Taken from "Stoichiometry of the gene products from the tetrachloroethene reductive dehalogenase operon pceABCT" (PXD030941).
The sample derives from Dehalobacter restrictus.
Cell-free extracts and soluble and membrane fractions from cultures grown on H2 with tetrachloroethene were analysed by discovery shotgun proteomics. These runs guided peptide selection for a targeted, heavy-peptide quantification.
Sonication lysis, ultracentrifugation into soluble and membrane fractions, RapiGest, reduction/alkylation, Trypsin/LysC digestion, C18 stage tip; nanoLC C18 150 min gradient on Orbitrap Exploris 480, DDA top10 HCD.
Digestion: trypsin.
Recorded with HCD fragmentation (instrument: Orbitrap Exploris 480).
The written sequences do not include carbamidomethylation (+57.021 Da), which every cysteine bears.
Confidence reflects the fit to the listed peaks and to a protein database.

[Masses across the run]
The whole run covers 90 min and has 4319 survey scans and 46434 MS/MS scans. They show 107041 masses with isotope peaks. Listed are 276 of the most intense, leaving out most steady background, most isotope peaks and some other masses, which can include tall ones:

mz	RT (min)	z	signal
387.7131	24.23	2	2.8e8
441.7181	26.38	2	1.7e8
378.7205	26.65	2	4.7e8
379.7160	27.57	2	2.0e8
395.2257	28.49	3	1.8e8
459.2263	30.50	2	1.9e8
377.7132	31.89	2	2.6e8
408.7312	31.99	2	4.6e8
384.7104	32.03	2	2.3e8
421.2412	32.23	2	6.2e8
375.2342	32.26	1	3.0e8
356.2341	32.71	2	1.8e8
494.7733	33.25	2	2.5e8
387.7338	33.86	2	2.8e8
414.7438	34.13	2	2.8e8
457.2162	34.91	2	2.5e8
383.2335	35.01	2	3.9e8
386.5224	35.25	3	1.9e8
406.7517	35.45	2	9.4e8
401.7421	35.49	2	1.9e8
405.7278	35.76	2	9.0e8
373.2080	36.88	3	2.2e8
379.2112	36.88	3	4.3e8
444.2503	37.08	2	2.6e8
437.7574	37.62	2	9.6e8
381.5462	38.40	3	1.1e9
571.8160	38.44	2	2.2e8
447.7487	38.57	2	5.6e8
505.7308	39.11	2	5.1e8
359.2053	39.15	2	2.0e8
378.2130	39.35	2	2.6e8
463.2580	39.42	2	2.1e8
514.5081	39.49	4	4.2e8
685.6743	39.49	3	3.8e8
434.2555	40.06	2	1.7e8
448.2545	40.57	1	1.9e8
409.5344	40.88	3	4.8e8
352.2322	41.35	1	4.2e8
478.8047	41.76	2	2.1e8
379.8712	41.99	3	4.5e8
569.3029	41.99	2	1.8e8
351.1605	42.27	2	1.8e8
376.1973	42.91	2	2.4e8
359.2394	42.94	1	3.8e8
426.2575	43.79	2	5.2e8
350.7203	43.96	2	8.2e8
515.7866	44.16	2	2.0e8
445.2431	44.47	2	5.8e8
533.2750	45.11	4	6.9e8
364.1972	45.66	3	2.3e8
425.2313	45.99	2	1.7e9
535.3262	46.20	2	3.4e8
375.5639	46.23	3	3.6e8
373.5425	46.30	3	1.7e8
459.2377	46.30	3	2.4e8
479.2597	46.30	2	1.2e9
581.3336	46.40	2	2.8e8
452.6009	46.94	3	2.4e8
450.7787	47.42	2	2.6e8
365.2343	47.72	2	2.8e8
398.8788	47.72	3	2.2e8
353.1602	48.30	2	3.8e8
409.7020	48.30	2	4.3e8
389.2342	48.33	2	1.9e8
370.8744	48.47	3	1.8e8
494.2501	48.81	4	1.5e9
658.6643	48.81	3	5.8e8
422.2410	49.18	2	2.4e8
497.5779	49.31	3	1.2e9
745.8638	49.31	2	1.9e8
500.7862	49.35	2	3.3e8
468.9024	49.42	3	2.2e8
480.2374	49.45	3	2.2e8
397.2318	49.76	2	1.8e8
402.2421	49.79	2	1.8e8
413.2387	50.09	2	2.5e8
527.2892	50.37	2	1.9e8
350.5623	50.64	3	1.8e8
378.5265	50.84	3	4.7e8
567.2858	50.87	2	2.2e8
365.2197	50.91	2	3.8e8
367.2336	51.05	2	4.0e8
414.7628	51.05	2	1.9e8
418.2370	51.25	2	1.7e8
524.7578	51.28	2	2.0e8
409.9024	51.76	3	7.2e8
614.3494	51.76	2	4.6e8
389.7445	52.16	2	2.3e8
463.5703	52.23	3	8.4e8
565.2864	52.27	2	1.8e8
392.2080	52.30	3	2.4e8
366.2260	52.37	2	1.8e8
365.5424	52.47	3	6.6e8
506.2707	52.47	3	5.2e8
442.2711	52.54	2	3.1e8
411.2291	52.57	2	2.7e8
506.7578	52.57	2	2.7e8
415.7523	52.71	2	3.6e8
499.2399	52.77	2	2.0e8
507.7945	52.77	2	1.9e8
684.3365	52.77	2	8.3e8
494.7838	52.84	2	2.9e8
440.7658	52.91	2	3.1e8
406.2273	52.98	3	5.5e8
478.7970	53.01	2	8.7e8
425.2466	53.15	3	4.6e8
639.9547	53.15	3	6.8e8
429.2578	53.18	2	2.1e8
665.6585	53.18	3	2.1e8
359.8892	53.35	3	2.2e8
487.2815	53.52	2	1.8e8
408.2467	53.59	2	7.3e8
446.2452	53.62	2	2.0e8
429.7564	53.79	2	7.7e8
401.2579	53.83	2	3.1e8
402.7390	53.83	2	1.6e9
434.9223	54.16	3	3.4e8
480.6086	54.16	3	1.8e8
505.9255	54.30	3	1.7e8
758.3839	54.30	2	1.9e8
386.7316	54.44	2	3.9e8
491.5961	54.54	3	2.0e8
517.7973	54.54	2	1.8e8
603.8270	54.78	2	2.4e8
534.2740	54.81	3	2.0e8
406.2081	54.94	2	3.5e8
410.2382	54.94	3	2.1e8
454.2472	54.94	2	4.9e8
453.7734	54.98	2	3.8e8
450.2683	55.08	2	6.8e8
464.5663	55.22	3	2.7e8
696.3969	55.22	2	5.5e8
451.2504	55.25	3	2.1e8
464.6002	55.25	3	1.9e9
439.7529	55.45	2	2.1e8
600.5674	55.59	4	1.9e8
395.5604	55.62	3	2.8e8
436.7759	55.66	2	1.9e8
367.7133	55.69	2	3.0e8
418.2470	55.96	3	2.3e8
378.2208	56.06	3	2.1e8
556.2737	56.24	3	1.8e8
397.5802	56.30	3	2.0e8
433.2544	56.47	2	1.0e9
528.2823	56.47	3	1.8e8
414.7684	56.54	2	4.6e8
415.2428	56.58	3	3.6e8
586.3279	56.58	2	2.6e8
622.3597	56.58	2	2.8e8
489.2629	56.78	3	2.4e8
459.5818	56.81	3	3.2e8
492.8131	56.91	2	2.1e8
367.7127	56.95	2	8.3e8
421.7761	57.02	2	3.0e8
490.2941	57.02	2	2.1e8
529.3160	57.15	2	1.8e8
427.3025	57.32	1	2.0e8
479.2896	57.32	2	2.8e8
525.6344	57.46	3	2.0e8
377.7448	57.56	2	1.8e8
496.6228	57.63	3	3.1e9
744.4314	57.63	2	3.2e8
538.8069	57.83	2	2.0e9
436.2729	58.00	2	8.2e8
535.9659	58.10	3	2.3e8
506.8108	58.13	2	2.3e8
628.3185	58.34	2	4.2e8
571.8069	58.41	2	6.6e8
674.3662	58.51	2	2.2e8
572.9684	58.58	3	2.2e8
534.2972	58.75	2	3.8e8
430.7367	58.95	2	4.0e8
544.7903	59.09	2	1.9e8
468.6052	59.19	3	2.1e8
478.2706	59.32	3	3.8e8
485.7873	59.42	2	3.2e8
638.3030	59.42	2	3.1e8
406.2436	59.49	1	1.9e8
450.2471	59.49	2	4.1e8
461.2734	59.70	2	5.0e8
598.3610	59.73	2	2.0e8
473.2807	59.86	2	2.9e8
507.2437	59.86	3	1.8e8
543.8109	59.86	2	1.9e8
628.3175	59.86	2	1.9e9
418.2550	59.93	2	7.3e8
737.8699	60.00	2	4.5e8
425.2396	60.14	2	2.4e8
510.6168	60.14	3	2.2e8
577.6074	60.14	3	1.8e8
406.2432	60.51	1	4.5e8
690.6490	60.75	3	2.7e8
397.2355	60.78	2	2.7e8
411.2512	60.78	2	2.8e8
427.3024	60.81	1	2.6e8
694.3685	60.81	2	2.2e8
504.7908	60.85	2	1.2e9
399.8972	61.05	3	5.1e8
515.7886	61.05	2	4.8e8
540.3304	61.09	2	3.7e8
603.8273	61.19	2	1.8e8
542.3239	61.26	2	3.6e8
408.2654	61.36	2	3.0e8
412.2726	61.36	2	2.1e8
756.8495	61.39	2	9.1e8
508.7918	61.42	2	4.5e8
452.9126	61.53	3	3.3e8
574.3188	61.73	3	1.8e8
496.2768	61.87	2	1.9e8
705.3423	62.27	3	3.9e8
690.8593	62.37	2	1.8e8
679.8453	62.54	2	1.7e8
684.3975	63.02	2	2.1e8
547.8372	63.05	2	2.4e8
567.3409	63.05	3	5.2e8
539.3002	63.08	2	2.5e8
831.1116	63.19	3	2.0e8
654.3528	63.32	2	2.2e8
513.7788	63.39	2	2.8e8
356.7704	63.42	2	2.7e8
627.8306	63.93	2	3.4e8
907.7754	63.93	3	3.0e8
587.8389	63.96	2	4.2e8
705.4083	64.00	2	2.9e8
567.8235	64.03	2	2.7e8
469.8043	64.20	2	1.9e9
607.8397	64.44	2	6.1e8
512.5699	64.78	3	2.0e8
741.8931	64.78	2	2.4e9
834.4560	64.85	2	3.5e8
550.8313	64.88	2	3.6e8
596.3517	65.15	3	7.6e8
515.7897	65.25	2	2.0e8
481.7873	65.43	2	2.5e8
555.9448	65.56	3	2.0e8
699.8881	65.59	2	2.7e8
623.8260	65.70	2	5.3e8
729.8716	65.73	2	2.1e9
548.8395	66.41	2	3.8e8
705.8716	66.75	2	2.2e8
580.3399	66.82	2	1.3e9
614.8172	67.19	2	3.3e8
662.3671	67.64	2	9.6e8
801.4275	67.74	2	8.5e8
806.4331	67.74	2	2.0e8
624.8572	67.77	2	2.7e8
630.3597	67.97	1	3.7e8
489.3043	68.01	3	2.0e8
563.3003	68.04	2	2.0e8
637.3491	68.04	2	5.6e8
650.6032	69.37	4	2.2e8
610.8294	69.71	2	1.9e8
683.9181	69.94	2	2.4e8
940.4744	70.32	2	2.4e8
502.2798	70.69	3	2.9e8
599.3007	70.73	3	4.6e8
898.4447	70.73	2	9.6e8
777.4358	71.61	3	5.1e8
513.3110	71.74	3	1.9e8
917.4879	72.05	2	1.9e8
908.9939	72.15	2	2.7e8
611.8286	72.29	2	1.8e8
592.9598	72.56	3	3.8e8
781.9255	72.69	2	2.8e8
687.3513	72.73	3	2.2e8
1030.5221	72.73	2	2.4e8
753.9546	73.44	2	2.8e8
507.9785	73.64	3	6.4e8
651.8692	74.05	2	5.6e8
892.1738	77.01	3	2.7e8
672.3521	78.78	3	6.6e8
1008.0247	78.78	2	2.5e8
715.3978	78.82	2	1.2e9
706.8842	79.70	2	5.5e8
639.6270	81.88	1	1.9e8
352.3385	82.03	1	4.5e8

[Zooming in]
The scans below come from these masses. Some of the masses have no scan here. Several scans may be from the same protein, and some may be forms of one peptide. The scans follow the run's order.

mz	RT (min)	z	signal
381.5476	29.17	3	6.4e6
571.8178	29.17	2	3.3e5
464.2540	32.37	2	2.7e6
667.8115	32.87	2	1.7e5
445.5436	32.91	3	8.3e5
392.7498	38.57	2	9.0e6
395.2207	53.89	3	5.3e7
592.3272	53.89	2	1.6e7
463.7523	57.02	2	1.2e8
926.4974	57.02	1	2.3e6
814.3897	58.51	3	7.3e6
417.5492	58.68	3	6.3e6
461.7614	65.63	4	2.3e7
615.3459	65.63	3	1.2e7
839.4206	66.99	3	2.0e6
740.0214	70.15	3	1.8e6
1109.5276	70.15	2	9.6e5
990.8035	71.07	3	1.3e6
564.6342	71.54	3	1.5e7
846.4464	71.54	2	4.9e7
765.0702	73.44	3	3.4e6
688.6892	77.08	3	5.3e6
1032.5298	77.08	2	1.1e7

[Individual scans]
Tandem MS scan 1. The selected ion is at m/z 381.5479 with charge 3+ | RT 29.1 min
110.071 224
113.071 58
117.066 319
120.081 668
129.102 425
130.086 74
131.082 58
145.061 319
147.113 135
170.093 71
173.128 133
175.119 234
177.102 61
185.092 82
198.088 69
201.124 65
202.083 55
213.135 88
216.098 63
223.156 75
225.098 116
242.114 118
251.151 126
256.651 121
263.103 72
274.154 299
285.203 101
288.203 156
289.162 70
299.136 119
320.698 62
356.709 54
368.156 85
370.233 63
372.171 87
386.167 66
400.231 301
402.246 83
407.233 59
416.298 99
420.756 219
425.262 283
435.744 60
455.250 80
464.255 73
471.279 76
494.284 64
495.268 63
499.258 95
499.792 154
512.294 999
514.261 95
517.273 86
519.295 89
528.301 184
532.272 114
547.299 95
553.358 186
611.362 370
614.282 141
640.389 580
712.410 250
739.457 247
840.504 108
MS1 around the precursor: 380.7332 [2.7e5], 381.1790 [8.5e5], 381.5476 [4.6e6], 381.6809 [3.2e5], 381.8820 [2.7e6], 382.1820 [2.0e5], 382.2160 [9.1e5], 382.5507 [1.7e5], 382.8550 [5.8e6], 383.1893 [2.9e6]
Peak labels: 175.119 -> y1, 288.203 -> y2, 425.262 -> y3, 213.135 -> y3^2, 512.294 -> y4, 256.651 -> y4^2, 611.362 -> y5, 712.410 -> y6, 356.709 -> y6^2, 407.233 -> y7^2, 435.744 -> y8^2, 464.255 -> y9^2, 532.272 -> b6, 494.284 -> y4-H2O, 495.268 -> y4-NH3, 455.250 -> y9-H2O^2, 499.258 -> y10-NH3^2, 514.261 -> b6-H2O, 198.088 -> int GGT-H2O, 202.083 -> int SGG, 216.098 -> int GGT, 110.071 -> imm H
Peptide: KSGGTTVSHLR
ID confidence: 99%
Not ruled out: none in contention
From: Pyruvate:ferredoxin oxidoreductase (nifJ, A0A857DFJ8)

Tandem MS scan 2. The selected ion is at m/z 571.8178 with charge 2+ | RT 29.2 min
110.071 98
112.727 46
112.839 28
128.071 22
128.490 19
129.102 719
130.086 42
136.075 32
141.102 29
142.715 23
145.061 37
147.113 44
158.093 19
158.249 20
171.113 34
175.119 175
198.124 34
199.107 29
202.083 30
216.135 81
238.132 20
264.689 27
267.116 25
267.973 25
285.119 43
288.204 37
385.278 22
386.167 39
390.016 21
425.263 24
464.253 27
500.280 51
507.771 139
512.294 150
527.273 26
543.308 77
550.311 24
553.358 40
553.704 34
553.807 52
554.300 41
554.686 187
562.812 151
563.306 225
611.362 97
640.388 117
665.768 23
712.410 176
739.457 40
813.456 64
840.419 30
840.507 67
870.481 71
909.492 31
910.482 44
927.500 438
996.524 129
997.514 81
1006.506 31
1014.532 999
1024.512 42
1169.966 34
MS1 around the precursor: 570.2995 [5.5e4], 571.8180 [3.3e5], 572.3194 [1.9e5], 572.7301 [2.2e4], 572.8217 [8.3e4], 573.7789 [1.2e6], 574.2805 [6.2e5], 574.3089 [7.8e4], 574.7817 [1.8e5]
Same neutral mass as scan 1, at another charge and at about the same time. Recurring here: that scan's y1, y2, y3, y4, y5, y6 and y9^2.
Peak labels: 175.119 -> y1, 288.204 -> y2, 425.263 -> y3, 512.294 -> y4, 611.362 -> y5, 712.410 -> y6, 813.456 -> y7, 870.481 -> y8, 927.500 -> y9, 464.253 -> y9^2, 1014.532 -> y10, 507.771 -> y10^2, 216.135 -> b2, 158.093 -> y1-NH3, 909.492 -> y9-H2O, 910.482 -> y9-NH3, 996.524 -> y10-H2O, 997.514 -> y10-NH3, 198.124 -> b2-H2O, 199.107 -> b2-NH3, 562.812 -> prec-H2O^2, 563.306 -> prec-NH3^2, 145.061 -> int SG, 202.083 -> int SGG, 110.071 -> imm H
Peptide: KSGGTTVSHLR
ID confidence: 99%
Not ruled out: none in contention
From: Pyruvate:ferredoxin oxidoreductase (nifJ, A0A857DFJ8)

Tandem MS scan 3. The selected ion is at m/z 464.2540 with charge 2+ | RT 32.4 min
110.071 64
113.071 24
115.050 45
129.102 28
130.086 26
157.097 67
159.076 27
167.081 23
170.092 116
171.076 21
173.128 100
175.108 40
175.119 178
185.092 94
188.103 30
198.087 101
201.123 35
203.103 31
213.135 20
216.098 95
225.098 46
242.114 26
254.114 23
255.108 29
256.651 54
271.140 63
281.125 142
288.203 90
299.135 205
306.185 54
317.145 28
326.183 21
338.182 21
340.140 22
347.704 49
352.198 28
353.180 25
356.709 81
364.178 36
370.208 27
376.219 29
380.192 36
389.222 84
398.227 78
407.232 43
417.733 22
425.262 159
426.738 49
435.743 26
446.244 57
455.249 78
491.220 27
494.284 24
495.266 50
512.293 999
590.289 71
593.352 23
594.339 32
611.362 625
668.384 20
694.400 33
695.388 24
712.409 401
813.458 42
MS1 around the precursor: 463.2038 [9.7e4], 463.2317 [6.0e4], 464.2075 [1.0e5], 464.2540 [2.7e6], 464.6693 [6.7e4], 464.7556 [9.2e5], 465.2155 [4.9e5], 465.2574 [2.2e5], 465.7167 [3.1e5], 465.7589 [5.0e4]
Compared with scan 2, the neutral mass is about 215.13 Da lighter. Shared peaks include that scan's y1, y2, y3, y4, y5, y6 and y7.
Peak labels: 175.119 -> y1, 288.203 -> y2, 425.262 -> y3, 512.293 -> y4, 256.651 -> y4^2, 611.362 -> y5, 306.185 -> y5^2, 712.409 -> y6, 356.709 -> y6^2, 813.458 -> y7, 407.232 -> y7^2, 435.743 -> y8^2, 115.050 -> b2, 216.098 -> b3, 317.145 -> b4, 494.284 -> y4-H2O, 495.266 -> y4-NH3, 593.352 -> y5-H2O, 594.339 -> y5-NH3, 694.400 -> y6-H2O, 695.388 -> y6-NH3, 347.704 -> y6-H2O^2, 398.227 -> y7-H2O^2, 426.738 -> y8-H2O^2, 198.087 -> b3-H2O, 299.135 -> b4-H2O, 188.103 -> a3, 455.249 -> prec-H2O^2, 159.076 -> int GT, 173.128 -> int TV-CO, 175.108 -> int TT-CO, 185.092 -> int TT-H2O, 201.123 -> int TV, 203.103 -> int TT, 225.098 -> int SH, 338.182 -> int SHL, 110.071 -> imm H
Peptide: GGTTVSHLR
ID confidence: 99%
Not ruled out: none in contention
From: Pyruvate:ferredoxin oxidoreductase (nifJ, A0A857DFJ8)

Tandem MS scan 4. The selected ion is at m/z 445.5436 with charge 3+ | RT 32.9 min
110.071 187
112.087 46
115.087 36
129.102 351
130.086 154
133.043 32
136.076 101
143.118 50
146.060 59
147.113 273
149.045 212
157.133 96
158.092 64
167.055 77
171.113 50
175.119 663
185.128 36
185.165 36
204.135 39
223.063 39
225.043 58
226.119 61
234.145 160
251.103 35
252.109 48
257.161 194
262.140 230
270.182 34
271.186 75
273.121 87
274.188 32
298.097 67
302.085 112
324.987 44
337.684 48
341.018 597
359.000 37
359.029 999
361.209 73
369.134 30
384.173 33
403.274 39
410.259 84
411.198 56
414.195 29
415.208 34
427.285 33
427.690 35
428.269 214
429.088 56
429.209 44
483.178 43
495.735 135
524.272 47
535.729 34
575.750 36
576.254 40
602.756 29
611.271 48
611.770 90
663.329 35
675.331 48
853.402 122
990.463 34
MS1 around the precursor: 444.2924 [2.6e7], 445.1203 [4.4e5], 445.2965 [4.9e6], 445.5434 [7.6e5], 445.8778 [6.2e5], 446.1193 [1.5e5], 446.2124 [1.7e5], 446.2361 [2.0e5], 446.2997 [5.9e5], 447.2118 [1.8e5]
Peak labels: 147.113 -> y1, 262.140 -> y2, 361.209 -> y3, 524.272 -> y4, 853.402 -> y7, 990.463 -> y8, 495.735 -> y8^2, 575.750 -> y9^2, 384.173 -> y9^3, 611.271 -> y10^2, 185.128 -> b2, 129.102 -> y1-H2O, 130.086 -> y1-NH3, 602.756 -> y10-NH3^2, 157.133 -> a2, 369.134 -> int ACH, 483.178 -> int ACHN, 110.071 -> imm H, 133.043 -> imm C(cam), 136.076 -> imm Y, 576.254 -> y9^2 M+1
Peptide: IACHNQSYVDK
ID confidence: 99%
Not ruled out: none in contention
From: Pyruvate:ferredoxin oxidoreductase (nifJ, A0A857DFJ8)

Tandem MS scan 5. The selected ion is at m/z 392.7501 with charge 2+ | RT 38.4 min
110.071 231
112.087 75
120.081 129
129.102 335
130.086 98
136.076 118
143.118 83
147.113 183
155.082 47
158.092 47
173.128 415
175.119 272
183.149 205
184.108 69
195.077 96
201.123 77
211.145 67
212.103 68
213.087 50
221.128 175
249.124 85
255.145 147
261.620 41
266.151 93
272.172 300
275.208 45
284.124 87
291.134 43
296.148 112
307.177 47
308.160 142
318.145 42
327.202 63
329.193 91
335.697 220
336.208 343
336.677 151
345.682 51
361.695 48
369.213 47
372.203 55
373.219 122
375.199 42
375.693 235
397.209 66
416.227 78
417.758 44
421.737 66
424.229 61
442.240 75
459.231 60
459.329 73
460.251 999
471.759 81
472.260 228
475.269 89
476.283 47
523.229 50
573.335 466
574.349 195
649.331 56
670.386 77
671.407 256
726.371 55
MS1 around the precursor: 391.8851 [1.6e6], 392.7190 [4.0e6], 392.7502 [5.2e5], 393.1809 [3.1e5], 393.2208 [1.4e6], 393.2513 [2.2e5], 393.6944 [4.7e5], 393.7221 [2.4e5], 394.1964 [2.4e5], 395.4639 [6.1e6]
Peak labels: 147.113 -> y1, 275.208 -> y2, 459.329 -> y4, 671.407 -> y6, 336.208 -> y6^2, 211.145 -> b2, 397.209 -> b4, 129.102 -> y1-H2O, 130.086 -> y1-NH3, 327.202 -> y6-H2O^2, 308.160 -> b3-H2O, 183.149 -> a2, 369.213 -> a4, 284.124 -> int PDA
Peptide: LPDALKK
ID confidence: 98%
Not ruled out: none in contention
From: Pyruvate:ferredoxin oxidoreductase (nifJ, A0A857DFJ8)

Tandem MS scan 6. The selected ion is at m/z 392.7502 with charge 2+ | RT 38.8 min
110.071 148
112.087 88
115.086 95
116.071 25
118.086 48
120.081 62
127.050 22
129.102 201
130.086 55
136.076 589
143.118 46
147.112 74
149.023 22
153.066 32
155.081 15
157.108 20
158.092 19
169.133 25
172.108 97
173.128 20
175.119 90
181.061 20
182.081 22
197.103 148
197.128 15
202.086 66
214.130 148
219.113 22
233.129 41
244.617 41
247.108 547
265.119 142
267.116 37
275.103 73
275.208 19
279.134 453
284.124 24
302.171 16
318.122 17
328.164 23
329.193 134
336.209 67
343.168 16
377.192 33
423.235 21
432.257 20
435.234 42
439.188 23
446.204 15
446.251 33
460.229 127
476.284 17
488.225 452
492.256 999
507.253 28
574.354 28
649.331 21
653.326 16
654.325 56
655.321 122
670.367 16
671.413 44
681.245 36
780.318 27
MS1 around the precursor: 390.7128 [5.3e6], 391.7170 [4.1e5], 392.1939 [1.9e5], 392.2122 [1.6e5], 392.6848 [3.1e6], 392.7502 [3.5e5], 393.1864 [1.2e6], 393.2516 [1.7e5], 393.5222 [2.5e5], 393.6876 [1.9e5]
The same precursor as scan 5 and at about the same time. Recurring here: that scan's y1, y2, y6 and y6^2.
Peak labels: 147.112 -> y1, 275.208 -> y2, 574.354 -> y5, 671.413 -> y6, 336.209 -> y6^2, 129.102 -> y1-H2O, 130.086 -> y1-NH3
Peptide: LPDALKK
ID confidence: 90%
Not ruled out: none in contention
From: Pyruvate:ferredoxin oxidoreductase (nifJ, A0A857DFJ8)

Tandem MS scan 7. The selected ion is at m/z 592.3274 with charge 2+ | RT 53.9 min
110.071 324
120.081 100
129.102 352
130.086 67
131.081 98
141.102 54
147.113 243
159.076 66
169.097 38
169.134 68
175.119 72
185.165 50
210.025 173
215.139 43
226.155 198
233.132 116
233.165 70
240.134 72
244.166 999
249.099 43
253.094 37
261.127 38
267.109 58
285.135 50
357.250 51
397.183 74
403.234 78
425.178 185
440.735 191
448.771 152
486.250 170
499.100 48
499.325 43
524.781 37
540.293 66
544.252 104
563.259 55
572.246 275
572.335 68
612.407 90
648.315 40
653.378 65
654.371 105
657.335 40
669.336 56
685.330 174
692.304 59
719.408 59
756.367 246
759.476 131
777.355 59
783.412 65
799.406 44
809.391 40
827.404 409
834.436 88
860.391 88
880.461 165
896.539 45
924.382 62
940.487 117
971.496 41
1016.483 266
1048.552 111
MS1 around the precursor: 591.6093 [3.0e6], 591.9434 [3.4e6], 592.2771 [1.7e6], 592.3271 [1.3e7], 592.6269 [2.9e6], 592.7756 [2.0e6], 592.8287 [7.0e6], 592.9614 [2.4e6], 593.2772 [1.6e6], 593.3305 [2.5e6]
Peak labels: 147.113 -> y1, 244.166 -> y2, 357.250 -> y3, 499.325 -> y5, 612.407 -> y6, 759.476 -> y7, 896.539 -> y8, 448.771 -> y8^2, 159.076 -> b2, 425.178 -> b4, 572.246 -> b5, 685.330 -> b6, 756.367 -> b7, 827.404 -> b8, 940.487 -> b9, 129.102 -> y1-H2O, 130.086 -> y1-NH3, 226.155 -> y2-H2O, 540.293 -> y10-NH3^2, 809.391 -> b8-H2O, 131.081 -> a2, 397.183 -> a4, 544.252 -> a5, 657.335 -> a6, 799.406 -> a8, 249.099 -> int EH-H2O, 267.109 -> int EH, 285.135 -> int HF, 403.234 -> int FIAA, 110.071 -> imm H, 120.081 -> imm F
Peptide: SAEHFIAALPK
ID confidence: 99%
Not ruled out: none in contention
From: Pyruvate:ferredoxin oxidoreductase (nifJ, A0A857DFJ8)

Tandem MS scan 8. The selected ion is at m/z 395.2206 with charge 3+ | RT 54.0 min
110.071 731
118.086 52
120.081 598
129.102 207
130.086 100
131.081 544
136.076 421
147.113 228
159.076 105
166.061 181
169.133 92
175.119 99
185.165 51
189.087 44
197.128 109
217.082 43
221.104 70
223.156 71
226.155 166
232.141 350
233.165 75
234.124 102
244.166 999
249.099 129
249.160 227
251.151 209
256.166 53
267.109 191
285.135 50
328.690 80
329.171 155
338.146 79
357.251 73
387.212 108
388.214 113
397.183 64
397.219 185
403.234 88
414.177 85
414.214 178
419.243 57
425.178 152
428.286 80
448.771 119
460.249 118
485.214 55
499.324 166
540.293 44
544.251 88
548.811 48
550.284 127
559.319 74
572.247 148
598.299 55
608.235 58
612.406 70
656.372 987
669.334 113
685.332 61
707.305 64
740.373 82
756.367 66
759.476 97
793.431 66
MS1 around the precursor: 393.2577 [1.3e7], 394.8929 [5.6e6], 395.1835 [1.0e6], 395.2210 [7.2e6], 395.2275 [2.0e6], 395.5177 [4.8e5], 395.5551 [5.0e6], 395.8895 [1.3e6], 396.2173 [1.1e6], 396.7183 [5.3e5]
The same neutral mass as scan 7, in a different charge state and at about the same time. Shared peaks include that scan's b7, y1, y2, y3, y5, y6, y7 and y8^2.
Peak labels: 147.113 -> y1, 244.166 -> y2, 357.251 -> y3, 428.286 -> y4, 499.324 -> y5, 612.406 -> y6, 759.476 -> y7, 448.771 -> y8^2, 548.811 -> y10^2, 159.076 -> b2, 425.178 -> b4, 572.247 -> b5, 685.332 -> b6, 756.367 -> b7, 129.102 -> y1-H2O, 130.086 -> y1-NH3, 226.155 -> y2-H2O, 540.293 -> y10-NH3^2, 131.081 -> a2, 397.183 -> a4, 544.251 -> a5, 249.099 -> int EH-H2O, 256.166 -> int IAA, 267.109 -> int EH, 285.135 -> int HF, 338.146 -> int AEH, 403.234 -> int FIAA, 414.177 -> int EHF, 485.214 -> int AEHF, 110.071 -> imm H, 120.081 -> imm F
Peptide: SAEHFIAALPK
ID confidence: 99%
Not ruled out: none in contention
From: Pyruvate:ferredoxin oxidoreductase (nifJ, A0A857DFJ8)

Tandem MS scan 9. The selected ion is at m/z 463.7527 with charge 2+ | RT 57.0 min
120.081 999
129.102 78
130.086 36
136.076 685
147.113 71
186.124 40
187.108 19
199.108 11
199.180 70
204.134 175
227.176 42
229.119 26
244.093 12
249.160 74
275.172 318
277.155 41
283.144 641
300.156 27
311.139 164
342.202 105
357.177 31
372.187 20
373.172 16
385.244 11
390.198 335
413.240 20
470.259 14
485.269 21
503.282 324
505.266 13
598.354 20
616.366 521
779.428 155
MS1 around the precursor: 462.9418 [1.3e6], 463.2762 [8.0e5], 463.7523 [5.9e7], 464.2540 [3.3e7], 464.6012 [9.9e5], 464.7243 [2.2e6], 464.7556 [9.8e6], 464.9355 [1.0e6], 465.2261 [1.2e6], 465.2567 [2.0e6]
Peak labels: 147.113 -> y1, 204.134 -> y2, 275.172 -> y3, 390.198 -> y4, 503.282 -> y5, 616.366 -> y6, 779.428 -> y7, 311.139 -> b2, 129.102 -> y1-H2O, 130.086 -> y1-NH3, 186.124 -> y2-H2O, 187.108 -> y2-NH3, 372.187 -> y4-H2O, 373.172 -> y4-NH3, 485.269 -> y5-H2O, 598.354 -> y6-H2O, 283.144 -> a2, 199.180 -> int II-CO, 227.176 -> int II, 229.119 -> int ID, 244.093 -> int DAG, 249.160 -> int YI-CO, 277.155 -> int YI, 300.156 -> int IDA, 342.202 -> int IID, 357.177 -> int IDAG, 413.240 -> int IIDA, 505.266 -> int YIID, 120.081 -> imm F, 136.076 -> imm Y
Peptide: FYIIDAGK
ID confidence: 99%
Not ruled out: none in contention
From: Pyruvate:ferredoxin oxidoreductase (nifJ, A0A857DFJ8)

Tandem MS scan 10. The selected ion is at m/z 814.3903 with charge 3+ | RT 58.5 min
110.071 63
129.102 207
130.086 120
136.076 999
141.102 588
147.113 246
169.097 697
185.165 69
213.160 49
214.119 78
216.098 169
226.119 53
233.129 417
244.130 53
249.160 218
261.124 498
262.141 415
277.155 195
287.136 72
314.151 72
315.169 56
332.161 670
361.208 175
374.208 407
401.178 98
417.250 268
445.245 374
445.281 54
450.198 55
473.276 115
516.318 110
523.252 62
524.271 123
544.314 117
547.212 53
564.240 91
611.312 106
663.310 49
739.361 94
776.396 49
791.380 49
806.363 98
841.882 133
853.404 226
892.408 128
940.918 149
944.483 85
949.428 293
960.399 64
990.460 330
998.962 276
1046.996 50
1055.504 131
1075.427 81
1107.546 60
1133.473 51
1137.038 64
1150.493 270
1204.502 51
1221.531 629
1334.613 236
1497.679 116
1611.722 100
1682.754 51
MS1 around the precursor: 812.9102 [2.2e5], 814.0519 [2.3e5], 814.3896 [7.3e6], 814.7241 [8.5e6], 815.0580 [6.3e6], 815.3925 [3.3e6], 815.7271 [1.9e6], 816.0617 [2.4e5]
Against scan 4, the neutral mass is about 1106.54 Da heavier. The peaks in common include that scan's y1, y2, y3, y4, y7 and y8.
Peak labels: 147.113 -> y1, 262.141 -> y2, 361.208 -> y3, 524.271 -> y4, 739.361 -> y6, 853.404 -> y7, 990.460 -> y8, 1150.493 -> y9, 1221.531 -> y10, 1334.613 -> y11, 1497.679 -> y12, 1611.722 -> y13, 806.363 -> y13^2, 1682.754 -> y14, 841.882 -> y14^2, 892.408 -> y15^2, 949.428 -> y16^2, 998.962 -> y17^2, 1055.504 -> y18^2, 1137.038 -> y19^2, 169.097 -> b2, 332.161 -> b3, 445.245 -> b4, 544.314 -> b5, 944.483 -> b9, 1107.546 -> b10, 129.102 -> y1-H2O, 130.086 -> y1-NH3, 244.130 -> y2-H2O, 1133.473 -> y9-NH3, 1204.502 -> y10-NH3, 940.918 -> y16-NH3^2, 1046.996 -> y18-NH3^2, 314.151 -> b3-H2O, 141.102 -> a2, 417.250 -> a4, 516.318 -> a5, 185.165 -> int LV-CO, 213.160 -> int LV, 214.119 -> int VN, 216.098 -> int NT, 233.129 -> int PY-CO, 249.160 -> int YL-CO, 261.124 -> int PY, 277.155 -> int YL, 287.136 -> int NTA, 315.169 -> int VNT, 374.208 -> int PYL, 401.178 -> int NTAN, 450.198 -> int TANY, 473.276 -> int PYLV, 110.071 -> imm H, 136.076 -> imm Y
Peptide: APYLVNTANYIACHNQSYVDK
ID confidence: 99%
Not ruled out: none in contention
From: Pyruvate:ferredoxin oxidoreductase (nifJ, A0A857DFJ8)

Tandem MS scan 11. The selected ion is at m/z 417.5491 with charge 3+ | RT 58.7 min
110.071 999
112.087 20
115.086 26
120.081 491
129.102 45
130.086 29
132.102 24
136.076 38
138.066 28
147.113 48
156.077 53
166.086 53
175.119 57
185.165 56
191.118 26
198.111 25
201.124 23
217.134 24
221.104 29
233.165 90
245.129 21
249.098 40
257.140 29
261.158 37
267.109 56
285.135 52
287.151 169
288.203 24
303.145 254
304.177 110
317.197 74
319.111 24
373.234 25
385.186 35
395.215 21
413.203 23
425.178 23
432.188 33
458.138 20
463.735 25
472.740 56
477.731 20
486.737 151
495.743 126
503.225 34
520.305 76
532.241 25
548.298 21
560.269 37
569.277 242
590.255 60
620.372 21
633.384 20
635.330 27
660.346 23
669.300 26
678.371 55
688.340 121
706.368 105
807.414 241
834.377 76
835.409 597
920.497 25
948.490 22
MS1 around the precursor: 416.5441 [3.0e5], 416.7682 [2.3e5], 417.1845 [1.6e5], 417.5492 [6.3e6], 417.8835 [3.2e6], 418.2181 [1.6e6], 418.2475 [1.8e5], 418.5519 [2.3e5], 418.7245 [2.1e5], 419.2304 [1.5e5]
Peak labels: 166.086 -> y1, 303.145 -> y2, 432.188 -> y3, 503.225 -> y4, 590.255 -> y5, 834.377 -> y7, 495.743 -> y8^2, 569.277 -> y9^2, 261.158 -> b2, 948.490 -> b8, 285.135 -> y2-H2O, 486.737 -> y8-H2O^2, 560.269 -> y9-H2O^2, 233.165 -> a2, 920.497 -> a8, 217.134 -> int PF-CO, 245.129 -> int PF, 249.098 -> int EH-H2O, 267.109 -> int EH, 304.177 -> int FR, 425.178 -> int SAEH, 532.241 -> int PFSAE, 548.298 -> int FRPF, 669.300 -> int PFSAEH, 110.071 -> imm H, 112.087 -> imm R-NH3, 120.081 -> imm F
Peptide: LFRPFSAEHF
ID confidence: 99%
Not ruled out: none in contention
From: Pyruvate:ferredoxin oxidoreductase (nifJ, A0A857DFJ8)

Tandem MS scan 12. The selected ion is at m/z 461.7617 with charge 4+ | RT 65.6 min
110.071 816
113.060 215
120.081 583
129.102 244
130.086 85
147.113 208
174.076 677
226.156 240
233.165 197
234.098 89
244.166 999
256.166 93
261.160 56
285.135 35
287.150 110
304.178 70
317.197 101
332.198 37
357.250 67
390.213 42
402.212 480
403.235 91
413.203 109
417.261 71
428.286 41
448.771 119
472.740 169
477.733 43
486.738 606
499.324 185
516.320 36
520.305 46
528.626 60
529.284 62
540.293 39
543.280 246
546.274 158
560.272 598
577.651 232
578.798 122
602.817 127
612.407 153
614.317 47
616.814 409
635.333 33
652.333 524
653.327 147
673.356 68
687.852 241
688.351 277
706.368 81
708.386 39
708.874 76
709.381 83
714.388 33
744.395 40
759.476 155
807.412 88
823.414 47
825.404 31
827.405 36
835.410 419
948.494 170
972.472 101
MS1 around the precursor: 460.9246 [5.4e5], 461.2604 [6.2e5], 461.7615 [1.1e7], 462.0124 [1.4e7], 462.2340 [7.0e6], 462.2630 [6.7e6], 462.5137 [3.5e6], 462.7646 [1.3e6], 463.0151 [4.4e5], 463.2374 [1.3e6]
Against scan 11, this peptide measures about 593.39 Da heavier. The peaks in common include scan 11's b2 and b8. Shifted by that mass: scan 11's y1 to 759.476 (y7 here).
Peak labels: 147.113 -> y1, 244.166 -> y2, 357.250 -> y3, 428.286 -> y4, 499.324 -> y5, 612.407 -> y6, 759.476 -> y7, 448.771 -> y8^2, 714.388 -> y13^2, 528.626 -> y14^3, 577.651 -> y15^3, 261.160 -> b2, 417.261 -> b3, 948.494 -> b8, 543.280 -> b9^2, 616.814 -> b10^2, 673.356 -> b11^2, 708.874 -> b12^2, 744.395 -> b13^2, 129.102 -> y1-H2O, 130.086 -> y1-NH3, 226.156 -> y2-H2O, 540.293 -> y10-NH3^2, 233.165 -> a2, 256.166 -> int IAA, 285.135 -> int HF, 304.178 -> int FR, 332.198 -> int FIA, 403.235 -> int FIAA, 110.071 -> imm H, 120.081 -> imm F, 709.381 -> b12^2 M+1
Peptide: LFRPFSAEHFIAALPK
ID confidence: 99%
Not ruled out: none in contention
From: Pyruvate:ferredoxin oxidoreductase (nifJ, A0A857DFJ8)

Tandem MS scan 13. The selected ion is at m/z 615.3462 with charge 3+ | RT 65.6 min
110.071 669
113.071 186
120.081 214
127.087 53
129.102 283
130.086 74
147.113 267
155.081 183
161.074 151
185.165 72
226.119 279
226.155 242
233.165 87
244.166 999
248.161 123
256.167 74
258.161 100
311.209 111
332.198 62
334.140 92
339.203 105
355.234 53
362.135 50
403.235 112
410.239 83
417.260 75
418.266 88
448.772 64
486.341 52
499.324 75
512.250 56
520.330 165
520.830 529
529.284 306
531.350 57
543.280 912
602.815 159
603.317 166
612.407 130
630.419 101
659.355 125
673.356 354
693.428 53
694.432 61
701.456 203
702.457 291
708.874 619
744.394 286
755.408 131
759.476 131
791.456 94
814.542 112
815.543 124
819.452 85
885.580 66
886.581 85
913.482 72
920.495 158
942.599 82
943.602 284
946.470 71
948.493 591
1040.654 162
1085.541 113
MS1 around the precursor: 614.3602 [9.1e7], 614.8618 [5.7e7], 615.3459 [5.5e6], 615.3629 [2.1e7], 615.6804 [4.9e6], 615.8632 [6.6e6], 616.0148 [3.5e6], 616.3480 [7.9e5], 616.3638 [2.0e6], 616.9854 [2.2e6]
The same neutral mass as scan 12, at another charge and at about the same time. Recurring here: scan 12's b12^2, b13^2, y1, y2, y5, y6, y7 and y8^2.
Peak labels: 147.113 -> y1, 244.166 -> y2, 499.324 -> y5, 612.407 -> y6, 759.476 -> y7, 448.772 -> y8^2, 417.260 -> b3, 819.452 -> b7, 948.493 -> b8, 543.280 -> b9^2, 673.356 -> b11^2, 708.874 -> b12^2, 744.394 -> b13^2, 129.102 -> y1-H2O, 130.086 -> y1-NH3, 226.155 -> y2-H2O, 233.165 -> a2, 791.456 -> a7, 920.495 -> a8, 256.167 -> int IAA, 332.198 -> int FIA, 403.235 -> int FIAA, 110.071 -> imm H, 120.081 -> imm F
Peptide: LFRPFSAEHFIAALPK
ID confidence: 99%
Not ruled out: none in contention
From: Pyruvate:ferredoxin oxidoreductase (nifJ, A0A857DFJ8)
Apparently also in the isolation window: GMPGAIAVLAVTK, 2+, precursor 614.36. Ions: 248.161 -> y2, 418.266 -> y4, 531.350 -> y5, 630.419 -> y6, 701.456 -> y7, 814.542 -> y8, 885.580 -> y9, 942.599 -> y10

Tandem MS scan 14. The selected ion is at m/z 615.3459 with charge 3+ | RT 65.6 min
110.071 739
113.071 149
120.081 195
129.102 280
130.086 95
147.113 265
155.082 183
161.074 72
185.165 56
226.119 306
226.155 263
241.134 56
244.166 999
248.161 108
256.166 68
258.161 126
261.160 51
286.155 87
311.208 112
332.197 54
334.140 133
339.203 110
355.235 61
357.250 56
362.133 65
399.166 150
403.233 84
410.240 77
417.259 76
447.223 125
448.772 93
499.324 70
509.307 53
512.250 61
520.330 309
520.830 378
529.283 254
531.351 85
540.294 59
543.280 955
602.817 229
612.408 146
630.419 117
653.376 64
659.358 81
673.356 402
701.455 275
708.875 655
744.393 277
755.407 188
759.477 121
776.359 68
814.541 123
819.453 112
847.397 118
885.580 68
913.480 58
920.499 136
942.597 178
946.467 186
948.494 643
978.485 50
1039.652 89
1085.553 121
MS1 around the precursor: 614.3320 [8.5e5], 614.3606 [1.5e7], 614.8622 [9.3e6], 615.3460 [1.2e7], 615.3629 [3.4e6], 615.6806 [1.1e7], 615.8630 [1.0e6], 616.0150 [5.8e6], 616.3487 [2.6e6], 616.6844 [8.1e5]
The same precursor as scan 13 and at about the same time. The peaks in common include that scan's b12^2, b13^2, y1, y2, y5, y6, y7 and y8^2.
Peak labels: 147.113 -> y1, 244.166 -> y2, 357.250 -> y3, 499.324 -> y5, 612.408 -> y6, 759.477 -> y7, 448.772 -> y8^2, 261.160 -> b2, 417.259 -> b3, 819.453 -> b7, 948.494 -> b8, 1085.553 -> b9, 543.280 -> b9^2, 673.356 -> b11^2, 708.875 -> b12^2, 744.393 -> b13^2, 129.102 -> y1-H2O, 130.086 -> y1-NH3, 226.155 -> y2-H2O, 540.294 -> y10-NH3^2, 920.499 -> a8, 256.166 -> int IAA, 332.197 -> int FIA, 403.233 -> int FIAA, 110.071 -> imm H, 120.081 -> imm F
Peptide: LFRPFSAEHFIAALPK
ID confidence: 99%
Not ruled out: none in contention
From: Pyruvate:ferredoxin oxidoreductase (nifJ, A0A857DFJ8)
Apparently also in the isolation window: GMPGAIAVLAVTK, 2+, precursor 614.36. Ions: 248.161 -> y2, 531.351 -> y5, 630.419 -> y6, 701.455 -> y7, 814.541 -> y8, 885.580 -> y9, 942.597 -> y10, 1039.652 -> y11

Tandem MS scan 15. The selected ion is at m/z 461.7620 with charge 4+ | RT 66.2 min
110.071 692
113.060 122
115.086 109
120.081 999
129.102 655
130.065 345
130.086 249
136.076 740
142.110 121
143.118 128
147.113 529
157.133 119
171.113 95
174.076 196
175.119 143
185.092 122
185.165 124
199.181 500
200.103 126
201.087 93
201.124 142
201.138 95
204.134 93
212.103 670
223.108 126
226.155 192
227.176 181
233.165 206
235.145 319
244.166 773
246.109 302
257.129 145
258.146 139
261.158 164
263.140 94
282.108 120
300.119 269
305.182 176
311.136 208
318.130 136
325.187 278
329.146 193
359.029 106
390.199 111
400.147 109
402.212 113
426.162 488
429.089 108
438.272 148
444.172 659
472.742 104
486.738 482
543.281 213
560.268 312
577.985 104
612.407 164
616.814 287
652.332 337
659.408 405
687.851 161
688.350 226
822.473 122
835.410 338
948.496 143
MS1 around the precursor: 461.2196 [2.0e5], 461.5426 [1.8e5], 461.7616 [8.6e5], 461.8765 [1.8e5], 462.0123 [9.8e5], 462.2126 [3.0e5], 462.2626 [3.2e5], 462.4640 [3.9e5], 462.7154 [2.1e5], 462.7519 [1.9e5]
The same precursor as scan 12. The peaks in common include scan 12's b2, b8, b9^2, b10^2, y1, y2 and y6.
Peak labels: 147.113 -> y1, 244.166 -> y2, 612.407 -> y6, 261.158 -> b2, 948.496 -> b8, 543.281 -> b9^2, 616.814 -> b10^2, 129.102 -> y1-H2O, 130.086 -> y1-NH3, 226.155 -> y2-H2O, 233.165 -> a2, 110.071 -> imm H, 120.081 -> imm F
Peptide: LFRPFSAEHFIAALPK
ID confidence: 90%
Not ruled out: none in contention
From: Pyruvate:ferredoxin oxidoreductase (nifJ, A0A857DFJ8)

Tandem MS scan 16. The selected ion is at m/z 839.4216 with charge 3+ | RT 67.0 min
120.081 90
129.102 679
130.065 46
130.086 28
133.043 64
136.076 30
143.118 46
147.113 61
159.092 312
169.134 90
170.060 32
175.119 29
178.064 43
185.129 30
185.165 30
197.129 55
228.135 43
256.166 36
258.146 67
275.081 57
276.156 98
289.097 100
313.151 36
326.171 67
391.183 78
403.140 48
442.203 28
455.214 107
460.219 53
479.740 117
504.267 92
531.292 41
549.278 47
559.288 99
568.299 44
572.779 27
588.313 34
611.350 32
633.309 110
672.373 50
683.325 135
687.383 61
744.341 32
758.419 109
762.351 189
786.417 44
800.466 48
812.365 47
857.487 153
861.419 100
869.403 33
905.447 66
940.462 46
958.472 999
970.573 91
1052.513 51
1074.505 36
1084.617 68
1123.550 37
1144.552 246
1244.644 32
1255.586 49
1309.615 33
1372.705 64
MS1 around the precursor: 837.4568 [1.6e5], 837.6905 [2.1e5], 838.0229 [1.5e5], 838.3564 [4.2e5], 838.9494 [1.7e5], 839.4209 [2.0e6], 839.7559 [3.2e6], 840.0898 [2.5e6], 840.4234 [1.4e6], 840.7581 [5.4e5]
Peak labels: 147.113 -> y1, 276.156 -> y2, 391.183 -> y3, 504.267 -> y4, 633.309 -> y5, 762.351 -> y6, 861.419 -> y7, 958.472 -> y8, 479.740 -> y8^2, 1144.552 -> y9, 572.779 -> y9^2, 611.350 -> b7, 758.419 -> b8, 857.487 -> b9, 970.573 -> b10, 1084.617 -> b11, 1244.644 -> b12, 1372.705 -> b13, 129.102 -> y1-H2O, 130.086 -> y1-NH3, 258.146 -> y2-H2O, 744.341 -> y6-H2O, 940.462 -> y8-H2O, 1255.586 -> y10-NH3, 143.118 -> a2, 169.134 -> int PV-CO, 197.129 -> int PV, 228.135 -> int LN, 275.081 -> int NC, 289.097 -> int CQ, 313.151 -> int PGGT, 326.171 -> int PVE, 403.140 -> int NCQ, 455.214 -> int PVEE, 460.219 -> int PGGTF, 559.288 -> int PGGTFV, 568.299 -> int PVEEL, 683.325 -> int PVEELD, 120.081 -> imm F, 133.043 -> imm C(cam), 159.092 -> imm W
Peptide: GLKPGGTFVLNCQWPVEELDEK
ID confidence: 99%
Not ruled out: none in contention
From: Pyruvate:ferredoxin oxidoreductase (nifJ, A0A857DFJ8)

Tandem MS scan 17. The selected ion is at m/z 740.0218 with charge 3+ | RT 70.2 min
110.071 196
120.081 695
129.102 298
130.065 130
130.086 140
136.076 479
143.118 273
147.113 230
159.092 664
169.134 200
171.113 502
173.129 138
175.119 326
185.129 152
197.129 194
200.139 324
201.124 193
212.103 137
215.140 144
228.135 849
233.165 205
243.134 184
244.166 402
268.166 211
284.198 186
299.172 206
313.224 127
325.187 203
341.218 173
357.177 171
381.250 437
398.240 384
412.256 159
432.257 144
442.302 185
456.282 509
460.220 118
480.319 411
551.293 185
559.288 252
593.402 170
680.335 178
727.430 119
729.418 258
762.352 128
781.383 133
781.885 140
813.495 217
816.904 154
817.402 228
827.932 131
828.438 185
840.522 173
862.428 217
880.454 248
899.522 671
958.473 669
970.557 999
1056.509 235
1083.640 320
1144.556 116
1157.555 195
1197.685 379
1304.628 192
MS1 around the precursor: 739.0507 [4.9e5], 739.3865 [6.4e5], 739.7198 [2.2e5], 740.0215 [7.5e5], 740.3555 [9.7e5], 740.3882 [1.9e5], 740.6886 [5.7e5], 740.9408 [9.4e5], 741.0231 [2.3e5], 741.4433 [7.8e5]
Relative to scan 16, the neutral mass is about 298.20 Da lighter. Shared peaks include that scan's y1, y6, y8 and y9. Moved by the same mass: scan 16's b8 to 460.220 (b5 here), b9 to 559.288 (b6 here).
Peak labels: 147.113 -> y1, 762.352 -> y6, 958.473 -> y8, 1144.556 -> y9, 212.103 -> b3, 460.220 -> b5, 559.288 -> b6, 129.102 -> y1-H2O, 130.086 -> y1-NH3, 120.081 -> imm F, 159.092 -> imm W
Peptide: PGGTFVLNCQWPVEELDEK
ID confidence: 90%
Not ruled out: none in contention
From: Pyruvate:ferredoxin oxidoreductase (nifJ, A0A857DFJ8)

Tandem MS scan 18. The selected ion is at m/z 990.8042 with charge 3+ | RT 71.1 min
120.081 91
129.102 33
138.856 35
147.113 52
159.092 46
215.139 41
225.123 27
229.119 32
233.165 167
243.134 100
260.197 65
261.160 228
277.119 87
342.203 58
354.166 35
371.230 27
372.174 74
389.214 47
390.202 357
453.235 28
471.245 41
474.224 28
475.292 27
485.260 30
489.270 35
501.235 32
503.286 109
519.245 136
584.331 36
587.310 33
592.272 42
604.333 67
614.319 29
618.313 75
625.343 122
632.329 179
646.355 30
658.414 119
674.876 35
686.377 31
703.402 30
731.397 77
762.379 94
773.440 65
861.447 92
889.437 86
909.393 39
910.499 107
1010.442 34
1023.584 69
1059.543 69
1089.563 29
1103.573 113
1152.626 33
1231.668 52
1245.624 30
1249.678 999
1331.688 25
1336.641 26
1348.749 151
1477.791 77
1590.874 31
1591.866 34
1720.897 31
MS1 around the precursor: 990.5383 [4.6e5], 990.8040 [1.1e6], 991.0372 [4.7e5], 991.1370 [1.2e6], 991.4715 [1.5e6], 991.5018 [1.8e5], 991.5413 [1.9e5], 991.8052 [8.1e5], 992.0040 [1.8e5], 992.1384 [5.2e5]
Peak labels: 147.113 -> y1, 646.355 -> y7, 889.437 -> y10, 1059.543 -> y12, 1245.624 -> y13, 389.214 -> b3, 129.102 -> y1-H2O, 120.081 -> imm F, 159.092 -> imm W
Peptide: QFIDTTPEGTISCQFWGLGADGTVGANK
ID confidence: 90%
Not ruled out: none in contention
From: Pyruvate:ferredoxin oxidoreductase (nifJ, A0A857DFJ8)
Apparently also in the isolation window: LFELEVPEIHDGIVEIK, 2+, precursor 990.54. Ions: 260.197 -> y2, 261.160 -> b2, 390.202 -> b3, 503.286 -> b4, 632.329 -> b5, 658.414 -> y6, 731.397 -> b6, 773.440 -> y7, 910.499 -> y8, 1023.584 -> y9, 1152.626 -> y10, 1249.678 -> y11, 1348.749 -> y12, 1477.791 -> y13, 1590.874 -> y14

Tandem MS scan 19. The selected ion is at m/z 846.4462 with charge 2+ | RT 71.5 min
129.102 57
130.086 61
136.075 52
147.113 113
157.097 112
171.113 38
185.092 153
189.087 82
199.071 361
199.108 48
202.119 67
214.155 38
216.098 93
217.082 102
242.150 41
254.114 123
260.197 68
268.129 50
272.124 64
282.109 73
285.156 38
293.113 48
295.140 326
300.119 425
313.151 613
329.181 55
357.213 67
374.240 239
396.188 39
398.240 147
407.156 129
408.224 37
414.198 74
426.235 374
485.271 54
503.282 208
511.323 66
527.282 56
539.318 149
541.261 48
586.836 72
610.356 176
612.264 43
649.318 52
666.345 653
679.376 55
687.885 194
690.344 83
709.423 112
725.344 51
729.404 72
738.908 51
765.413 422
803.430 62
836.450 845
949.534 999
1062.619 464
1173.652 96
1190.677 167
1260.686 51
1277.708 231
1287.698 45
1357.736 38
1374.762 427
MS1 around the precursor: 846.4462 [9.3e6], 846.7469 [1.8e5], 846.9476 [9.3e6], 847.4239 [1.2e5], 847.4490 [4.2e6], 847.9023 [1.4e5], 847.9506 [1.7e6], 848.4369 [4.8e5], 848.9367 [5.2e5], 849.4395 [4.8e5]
Peak labels: 147.113 -> y1, 260.197 -> y2, 374.240 -> y3, 503.282 -> y4, 666.345 -> y5, 765.413 -> y6, 836.450 -> y7, 949.534 -> y8, 1062.619 -> y9, 1190.677 -> y10, 1277.708 -> y11, 1374.762 -> y12, 687.885 -> y12^2, 217.082 -> b2, 129.102 -> y1-H2O, 130.086 -> y1-NH3, 357.213 -> y3-NH3, 485.271 -> y4-H2O, 649.318 -> y5-NH3, 1173.652 -> y10-NH3, 586.836 -> y10-H2O^2, 1260.686 -> y11-NH3, 1357.736 -> y12-NH3, 679.376 -> y12-NH3^2, 729.404 -> y13-H2O^2, 199.071 -> b2-H2O, 300.119 -> b3-H2O, 612.264 -> b6-H2O, 725.344 -> b7-H2O, 189.087 -> a2, 157.097 -> int PS-CO, 171.113 -> int AV, 185.092 -> int PS, 199.108 -> int TP, 214.155 -> int QI-CO, 216.098 -> int SQ, 242.150 -> int QI, 293.113 -> int YE, 295.140 -> int PSQ-H2O, 313.151 -> int PSQ, 329.181 -> int SQI, 407.156 -> int YEN, 414.198 -> int TPSQ, 426.235 -> int PSQI, 539.318 -> int PSQIL, 610.356 -> int PSQILA, 136.075 -> imm Y
Peptide: DTTPSQILAVYENLK
ID confidence: 99%
Not ruled out: none in contention
From: Pyruvate:ferredoxin oxidoreductase (nifJ, A0A857DFJ8)

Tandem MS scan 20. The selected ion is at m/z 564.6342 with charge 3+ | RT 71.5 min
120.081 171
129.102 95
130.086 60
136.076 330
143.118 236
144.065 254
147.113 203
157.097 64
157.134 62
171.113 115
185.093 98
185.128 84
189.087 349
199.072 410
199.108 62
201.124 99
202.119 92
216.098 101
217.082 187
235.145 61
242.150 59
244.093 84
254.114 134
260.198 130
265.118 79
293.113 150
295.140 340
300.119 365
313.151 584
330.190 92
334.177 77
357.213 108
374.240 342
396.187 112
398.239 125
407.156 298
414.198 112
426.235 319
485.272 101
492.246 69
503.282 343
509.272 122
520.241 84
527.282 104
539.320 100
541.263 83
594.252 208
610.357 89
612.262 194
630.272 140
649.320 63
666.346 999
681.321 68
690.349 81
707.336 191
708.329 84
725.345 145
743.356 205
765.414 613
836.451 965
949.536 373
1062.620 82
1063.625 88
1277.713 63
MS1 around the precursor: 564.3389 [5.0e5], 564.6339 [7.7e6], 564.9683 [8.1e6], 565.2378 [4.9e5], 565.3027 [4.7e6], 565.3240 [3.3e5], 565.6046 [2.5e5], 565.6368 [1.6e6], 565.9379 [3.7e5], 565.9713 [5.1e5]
The same neutral mass as scan 19, at another charge and at about the same time. The peaks in common include scan 19's y3, y4, y5, y6, y7, y8, y9 and y11.
Peak labels: 147.113 -> y1, 260.198 -> y2, 374.240 -> y3, 503.282 -> y4, 666.346 -> y5, 765.414 -> y6, 836.451 -> y7, 949.536 -> y8, 1062.620 -> y9, 1277.713 -> y11, 217.082 -> b2, 630.272 -> b6, 743.356 -> b7, 129.102 -> y1-H2O, 130.086 -> y1-NH3, 357.213 -> y3-NH3, 485.272 -> y4-H2O, 649.320 -> y5-NH3, 199.072 -> b2-H2O, 300.119 -> b3-H2O, 612.262 -> b6-H2O, 725.345 -> b7-H2O, 189.087 -> a2, 143.118 -> int AV-CO, 157.097 -> int PS-CO, 157.134 -> int LA-CO, 171.113 -> int AV, 185.093 -> int PS, 185.128 -> int LA, 199.108 -> int TP, 216.098 -> int SQ, 242.150 -> int QI, 244.093 -> int EN, 265.118 -> int YE-CO, 293.113 -> int YE, 295.140 -> int PSQ-H2O, 313.151 -> int PSQ, 334.177 -> int AVY, 407.156 -> int YEN, 414.198 -> int TPSQ, 426.235 -> int PSQI, 520.241 -> int YENL, 539.320 -> int PSQIL, 610.357 -> int PSQILA, 136.076 -> imm Y, 1063.625 -> y9 M+1
Peptide: DTTPSQILAVYENLK
ID confidence: 99%
Not ruled out: none in contention
From: Pyruvate:ferredoxin oxidoreductase (nifJ, A0A857DFJ8)

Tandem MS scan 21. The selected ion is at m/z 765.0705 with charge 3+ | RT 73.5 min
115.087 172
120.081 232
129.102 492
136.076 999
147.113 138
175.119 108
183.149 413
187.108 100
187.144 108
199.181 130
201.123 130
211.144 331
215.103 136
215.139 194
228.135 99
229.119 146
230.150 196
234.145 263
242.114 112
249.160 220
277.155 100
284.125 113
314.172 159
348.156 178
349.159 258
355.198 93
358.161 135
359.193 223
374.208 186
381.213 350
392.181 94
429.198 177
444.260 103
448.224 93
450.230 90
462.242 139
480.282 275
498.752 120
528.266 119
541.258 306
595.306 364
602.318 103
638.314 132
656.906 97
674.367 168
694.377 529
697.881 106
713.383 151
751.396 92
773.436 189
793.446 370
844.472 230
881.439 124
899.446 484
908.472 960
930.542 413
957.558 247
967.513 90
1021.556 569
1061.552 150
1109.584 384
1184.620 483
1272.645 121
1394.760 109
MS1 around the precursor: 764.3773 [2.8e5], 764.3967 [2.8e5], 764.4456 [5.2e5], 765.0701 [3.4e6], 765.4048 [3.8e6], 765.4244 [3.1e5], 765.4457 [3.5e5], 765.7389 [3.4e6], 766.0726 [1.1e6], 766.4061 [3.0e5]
Peak labels: 147.113 -> y1, 234.145 -> y2, 381.213 -> y3, 480.282 -> y4, 595.306 -> y5, 694.377 -> y6, 793.446 -> y7, 908.472 -> y8, 1021.556 -> y9, 1184.620 -> y10, 1394.760 -> y12, 697.881 -> y12^2, 230.150 -> b2, 359.193 -> b3, 713.383 -> b7, 899.446 -> b9, 450.230 -> b9^2, 498.752 -> b10^2, 1109.584 -> b11, 1272.645 -> b12, 129.102 -> y1-H2O, 881.439 -> b9-H2O, 183.149 -> int PL-CO, 187.108 -> int DV-CO, 201.123 -> int SL, 211.144 -> int PL, 215.103 -> int DV, 229.119 -> int LD, 242.114 -> int PGS, 249.160 -> int LY-CO, 277.155 -> int LY, 284.125 -> int EPG, 314.172 -> int DVV, 355.198 -> int KEP, 374.208 -> int PLY, 392.181 -> int YLD, 429.198 -> int DVVD, 541.258 -> int PGSLGE, 602.318 -> int PLYLD, 120.081 -> imm F, 136.076 -> imm Y
Peptide: TKEPGSLGEPLYLDVVDVFSK
ID confidence: 99%
Not ruled out: none in contention
From: Pyruvate:ferredoxin oxidoreductase (nifJ, A0A857DFJ8)

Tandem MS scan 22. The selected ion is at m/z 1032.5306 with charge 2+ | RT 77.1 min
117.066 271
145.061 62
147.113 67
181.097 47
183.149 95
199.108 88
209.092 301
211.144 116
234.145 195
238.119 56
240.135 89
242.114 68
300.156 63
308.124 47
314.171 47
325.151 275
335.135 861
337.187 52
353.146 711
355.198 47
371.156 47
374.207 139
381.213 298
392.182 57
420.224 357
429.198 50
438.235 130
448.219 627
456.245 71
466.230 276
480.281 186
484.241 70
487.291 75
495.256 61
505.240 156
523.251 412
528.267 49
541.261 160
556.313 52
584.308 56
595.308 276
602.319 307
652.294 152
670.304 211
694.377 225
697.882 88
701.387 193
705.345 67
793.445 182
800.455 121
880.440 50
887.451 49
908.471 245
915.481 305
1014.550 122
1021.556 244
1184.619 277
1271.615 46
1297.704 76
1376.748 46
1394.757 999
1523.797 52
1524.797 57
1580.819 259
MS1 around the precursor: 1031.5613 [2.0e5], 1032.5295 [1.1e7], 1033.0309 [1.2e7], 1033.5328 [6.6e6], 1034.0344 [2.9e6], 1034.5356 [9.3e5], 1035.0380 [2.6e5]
Relative to scan 21, the neutral mass is about 229.14 Da lighter. Recurring here: scan 21's y5, y6, y7, y8, y9, y10, y12 and y12^2. Shifted by that mass: that scan's b7 to 484.241 (b5 here), b9 to 670.304 (b7 here), b11 to 880.440 (b9 here).
Peak labels: 147.113 -> y1, 234.145 -> y2, 381.213 -> y3, 480.281 -> y4, 595.308 -> y5, 694.377 -> y6, 793.445 -> y7, 908.471 -> y8, 1021.556 -> y9, 1184.619 -> y10, 1297.704 -> y11, 1394.757 -> y12, 697.882 -> y12^2, 1523.797 -> y13, 1580.819 -> y14, 371.156 -> b4, 484.241 -> b5, 541.261 -> b6, 670.304 -> b7, 880.440 -> b9, 1271.615 -> b12, 1376.748 -> y12-H2O, 209.092 -> b2-H2O, 353.146 -> b4-H2O, 466.230 -> b5-H2O, 523.251 -> b6-H2O, 652.294 -> b7-H2O, 199.108 -> a2, 456.245 -> a5, 117.066 -> int GS-CO, 145.061 -> int GS, 183.149 -> int PL-CO, 211.144 -> int PL, 242.114 -> int PGS, 300.156 -> int LGE, 314.171 -> int DVV, 355.198 -> int PGSL, 374.207 -> int PLY, 392.182 -> int YLD, 429.198 -> int DVVD, 487.291 -> int PLYL, 602.319 -> int PLYLD, 701.387 -> int PLYLDV, 1524.797 -> y13 M+1
Peptide: EPGSLGEPLYLDVVDVFSK
ID confidence: 99%
Not ruled out: none in contention
From: Pyruvate:ferredoxin oxidoreductase (nifJ, A0A857DFJ8)

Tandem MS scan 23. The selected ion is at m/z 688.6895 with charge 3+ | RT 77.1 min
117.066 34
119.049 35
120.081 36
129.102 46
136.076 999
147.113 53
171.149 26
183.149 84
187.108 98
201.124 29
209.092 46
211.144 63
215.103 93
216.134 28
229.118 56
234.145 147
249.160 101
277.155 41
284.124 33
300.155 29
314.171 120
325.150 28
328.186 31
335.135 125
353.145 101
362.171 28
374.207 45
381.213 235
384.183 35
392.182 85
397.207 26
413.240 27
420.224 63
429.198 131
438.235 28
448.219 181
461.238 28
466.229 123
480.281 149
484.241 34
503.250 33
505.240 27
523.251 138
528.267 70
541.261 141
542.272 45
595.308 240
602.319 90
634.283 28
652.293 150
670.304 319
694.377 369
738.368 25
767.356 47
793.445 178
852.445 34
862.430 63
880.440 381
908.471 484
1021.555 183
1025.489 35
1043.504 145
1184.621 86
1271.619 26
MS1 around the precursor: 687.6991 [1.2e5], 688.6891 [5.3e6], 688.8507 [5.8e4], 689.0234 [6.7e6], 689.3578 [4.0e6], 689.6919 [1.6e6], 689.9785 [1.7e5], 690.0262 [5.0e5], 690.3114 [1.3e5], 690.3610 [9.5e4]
The same neutral mass as scan 22, at another charge and at about the same time. Recurring here: that scan's y3, y4, y5, y6, y7, y8, y9 and y10.
Peak labels: 147.113 -> y1, 234.145 -> y2, 381.213 -> y3, 480.281 -> y4, 595.308 -> y5, 694.377 -> y6, 793.445 -> y7, 908.471 -> y8, 1021.555 -> y9, 1184.621 -> y10, 284.124 -> b3, 484.241 -> b5, 541.261 -> b6, 670.304 -> b7, 767.356 -> b8, 880.440 -> b9, 1043.504 -> b10, 1271.619 -> b12, 129.102 -> y1-H2O, 216.134 -> y2-H2O, 209.092 -> b2-H2O, 353.145 -> b4-H2O, 466.229 -> b5-H2O, 523.251 -> b6-H2O, 652.293 -> b7-H2O, 862.430 -> b9-H2O, 1025.489 -> b10-H2O, 852.445 -> a9, 183.149 -> int PL-CO, 187.108 -> int DV-CO, 201.124 -> int SL, 211.144 -> int PL, 215.103 -> int DV, 229.118 -> int LD, 249.160 -> int LY-CO, 277.155 -> int LY, 300.155 -> int LGE, 314.171 -> int DVV, 328.186 -> int LDV, 362.171 -> int DVF, 374.207 -> int PLY, 392.182 -> int YLD, 397.207 -> int LGEP, 413.240 -> int VVDV, 429.198 -> int DVVD, 461.238 -> int VDVF, 503.250 -> int EPLY, 602.319 -> int PLYLD, 120.081 -> imm F, 136.076 -> imm Y
Peptide: EPGSLGEPLYLDVVDVFSK
ID confidence: 99%
Not ruled out: none in contention
From: Pyruvate:ferredoxin oxidoreductase (nifJ, A0A857DFJ8)

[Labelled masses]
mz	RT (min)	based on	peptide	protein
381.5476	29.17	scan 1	KSGGTTVSHLR	nifJ
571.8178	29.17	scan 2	KSGGTTVSHLR	nifJ
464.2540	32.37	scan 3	GGTTVSHLR	nifJ
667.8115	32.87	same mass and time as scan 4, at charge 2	IACHNQSYVDK	nifJ
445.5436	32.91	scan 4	IACHNQSYVDK	nifJ
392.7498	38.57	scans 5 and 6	LPDALKK	nifJ
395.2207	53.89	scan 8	SAEHFIAALPK	nifJ
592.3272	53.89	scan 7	SAEHFIAALPK	nifJ
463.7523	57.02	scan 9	FYIIDAGK	nifJ
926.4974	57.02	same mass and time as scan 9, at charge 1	FYIIDAGK	nifJ
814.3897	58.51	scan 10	APYLVNTANYIACHNQSYVDK	nifJ
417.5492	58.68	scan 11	LFRPFSAEHF	nifJ
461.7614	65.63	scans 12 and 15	LFRPFSAEHFIAALPK	nifJ
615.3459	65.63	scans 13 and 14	LFRPFSAEHFIAALPK	nifJ
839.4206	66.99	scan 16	GLKPGGTFVLNCQWPVEELDEK	nifJ
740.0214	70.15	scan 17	PGGTFVLNCQWPVEELDEK	nifJ
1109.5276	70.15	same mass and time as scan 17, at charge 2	PGGTFVLNCQWPVEELDEK	nifJ
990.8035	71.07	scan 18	QFIDTTPEGTISCQFWGLGADGTVGANK	nifJ
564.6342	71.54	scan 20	DTTPSQILAVYENLK	nifJ
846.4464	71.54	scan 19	DTTPSQILAVYENLK	nifJ
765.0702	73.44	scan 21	TKEPGSLGEPLYLDVVDVFSK	nifJ
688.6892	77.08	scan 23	EPGSLGEPLYLDVVDVFSK	nifJ
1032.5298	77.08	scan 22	EPGSLGEPLYLDVVDVFSK	nifJ

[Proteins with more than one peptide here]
- Scans 1, 2, 3, 4, 5, 6, 7, 8, 9, 10, 11, 12, 13, 14, 15, 16, 17, 18, 19, 20, 21, 22 and 23: 15 peptides of Pyruvate:ferredoxin oxidoreductase (nifJ, A0A857DFJ8). These scans cover residues 303-318, 329-349, 367-381, 406-433, 457-467, 475-495, 501-529 and 538-545 of its 1178 residues.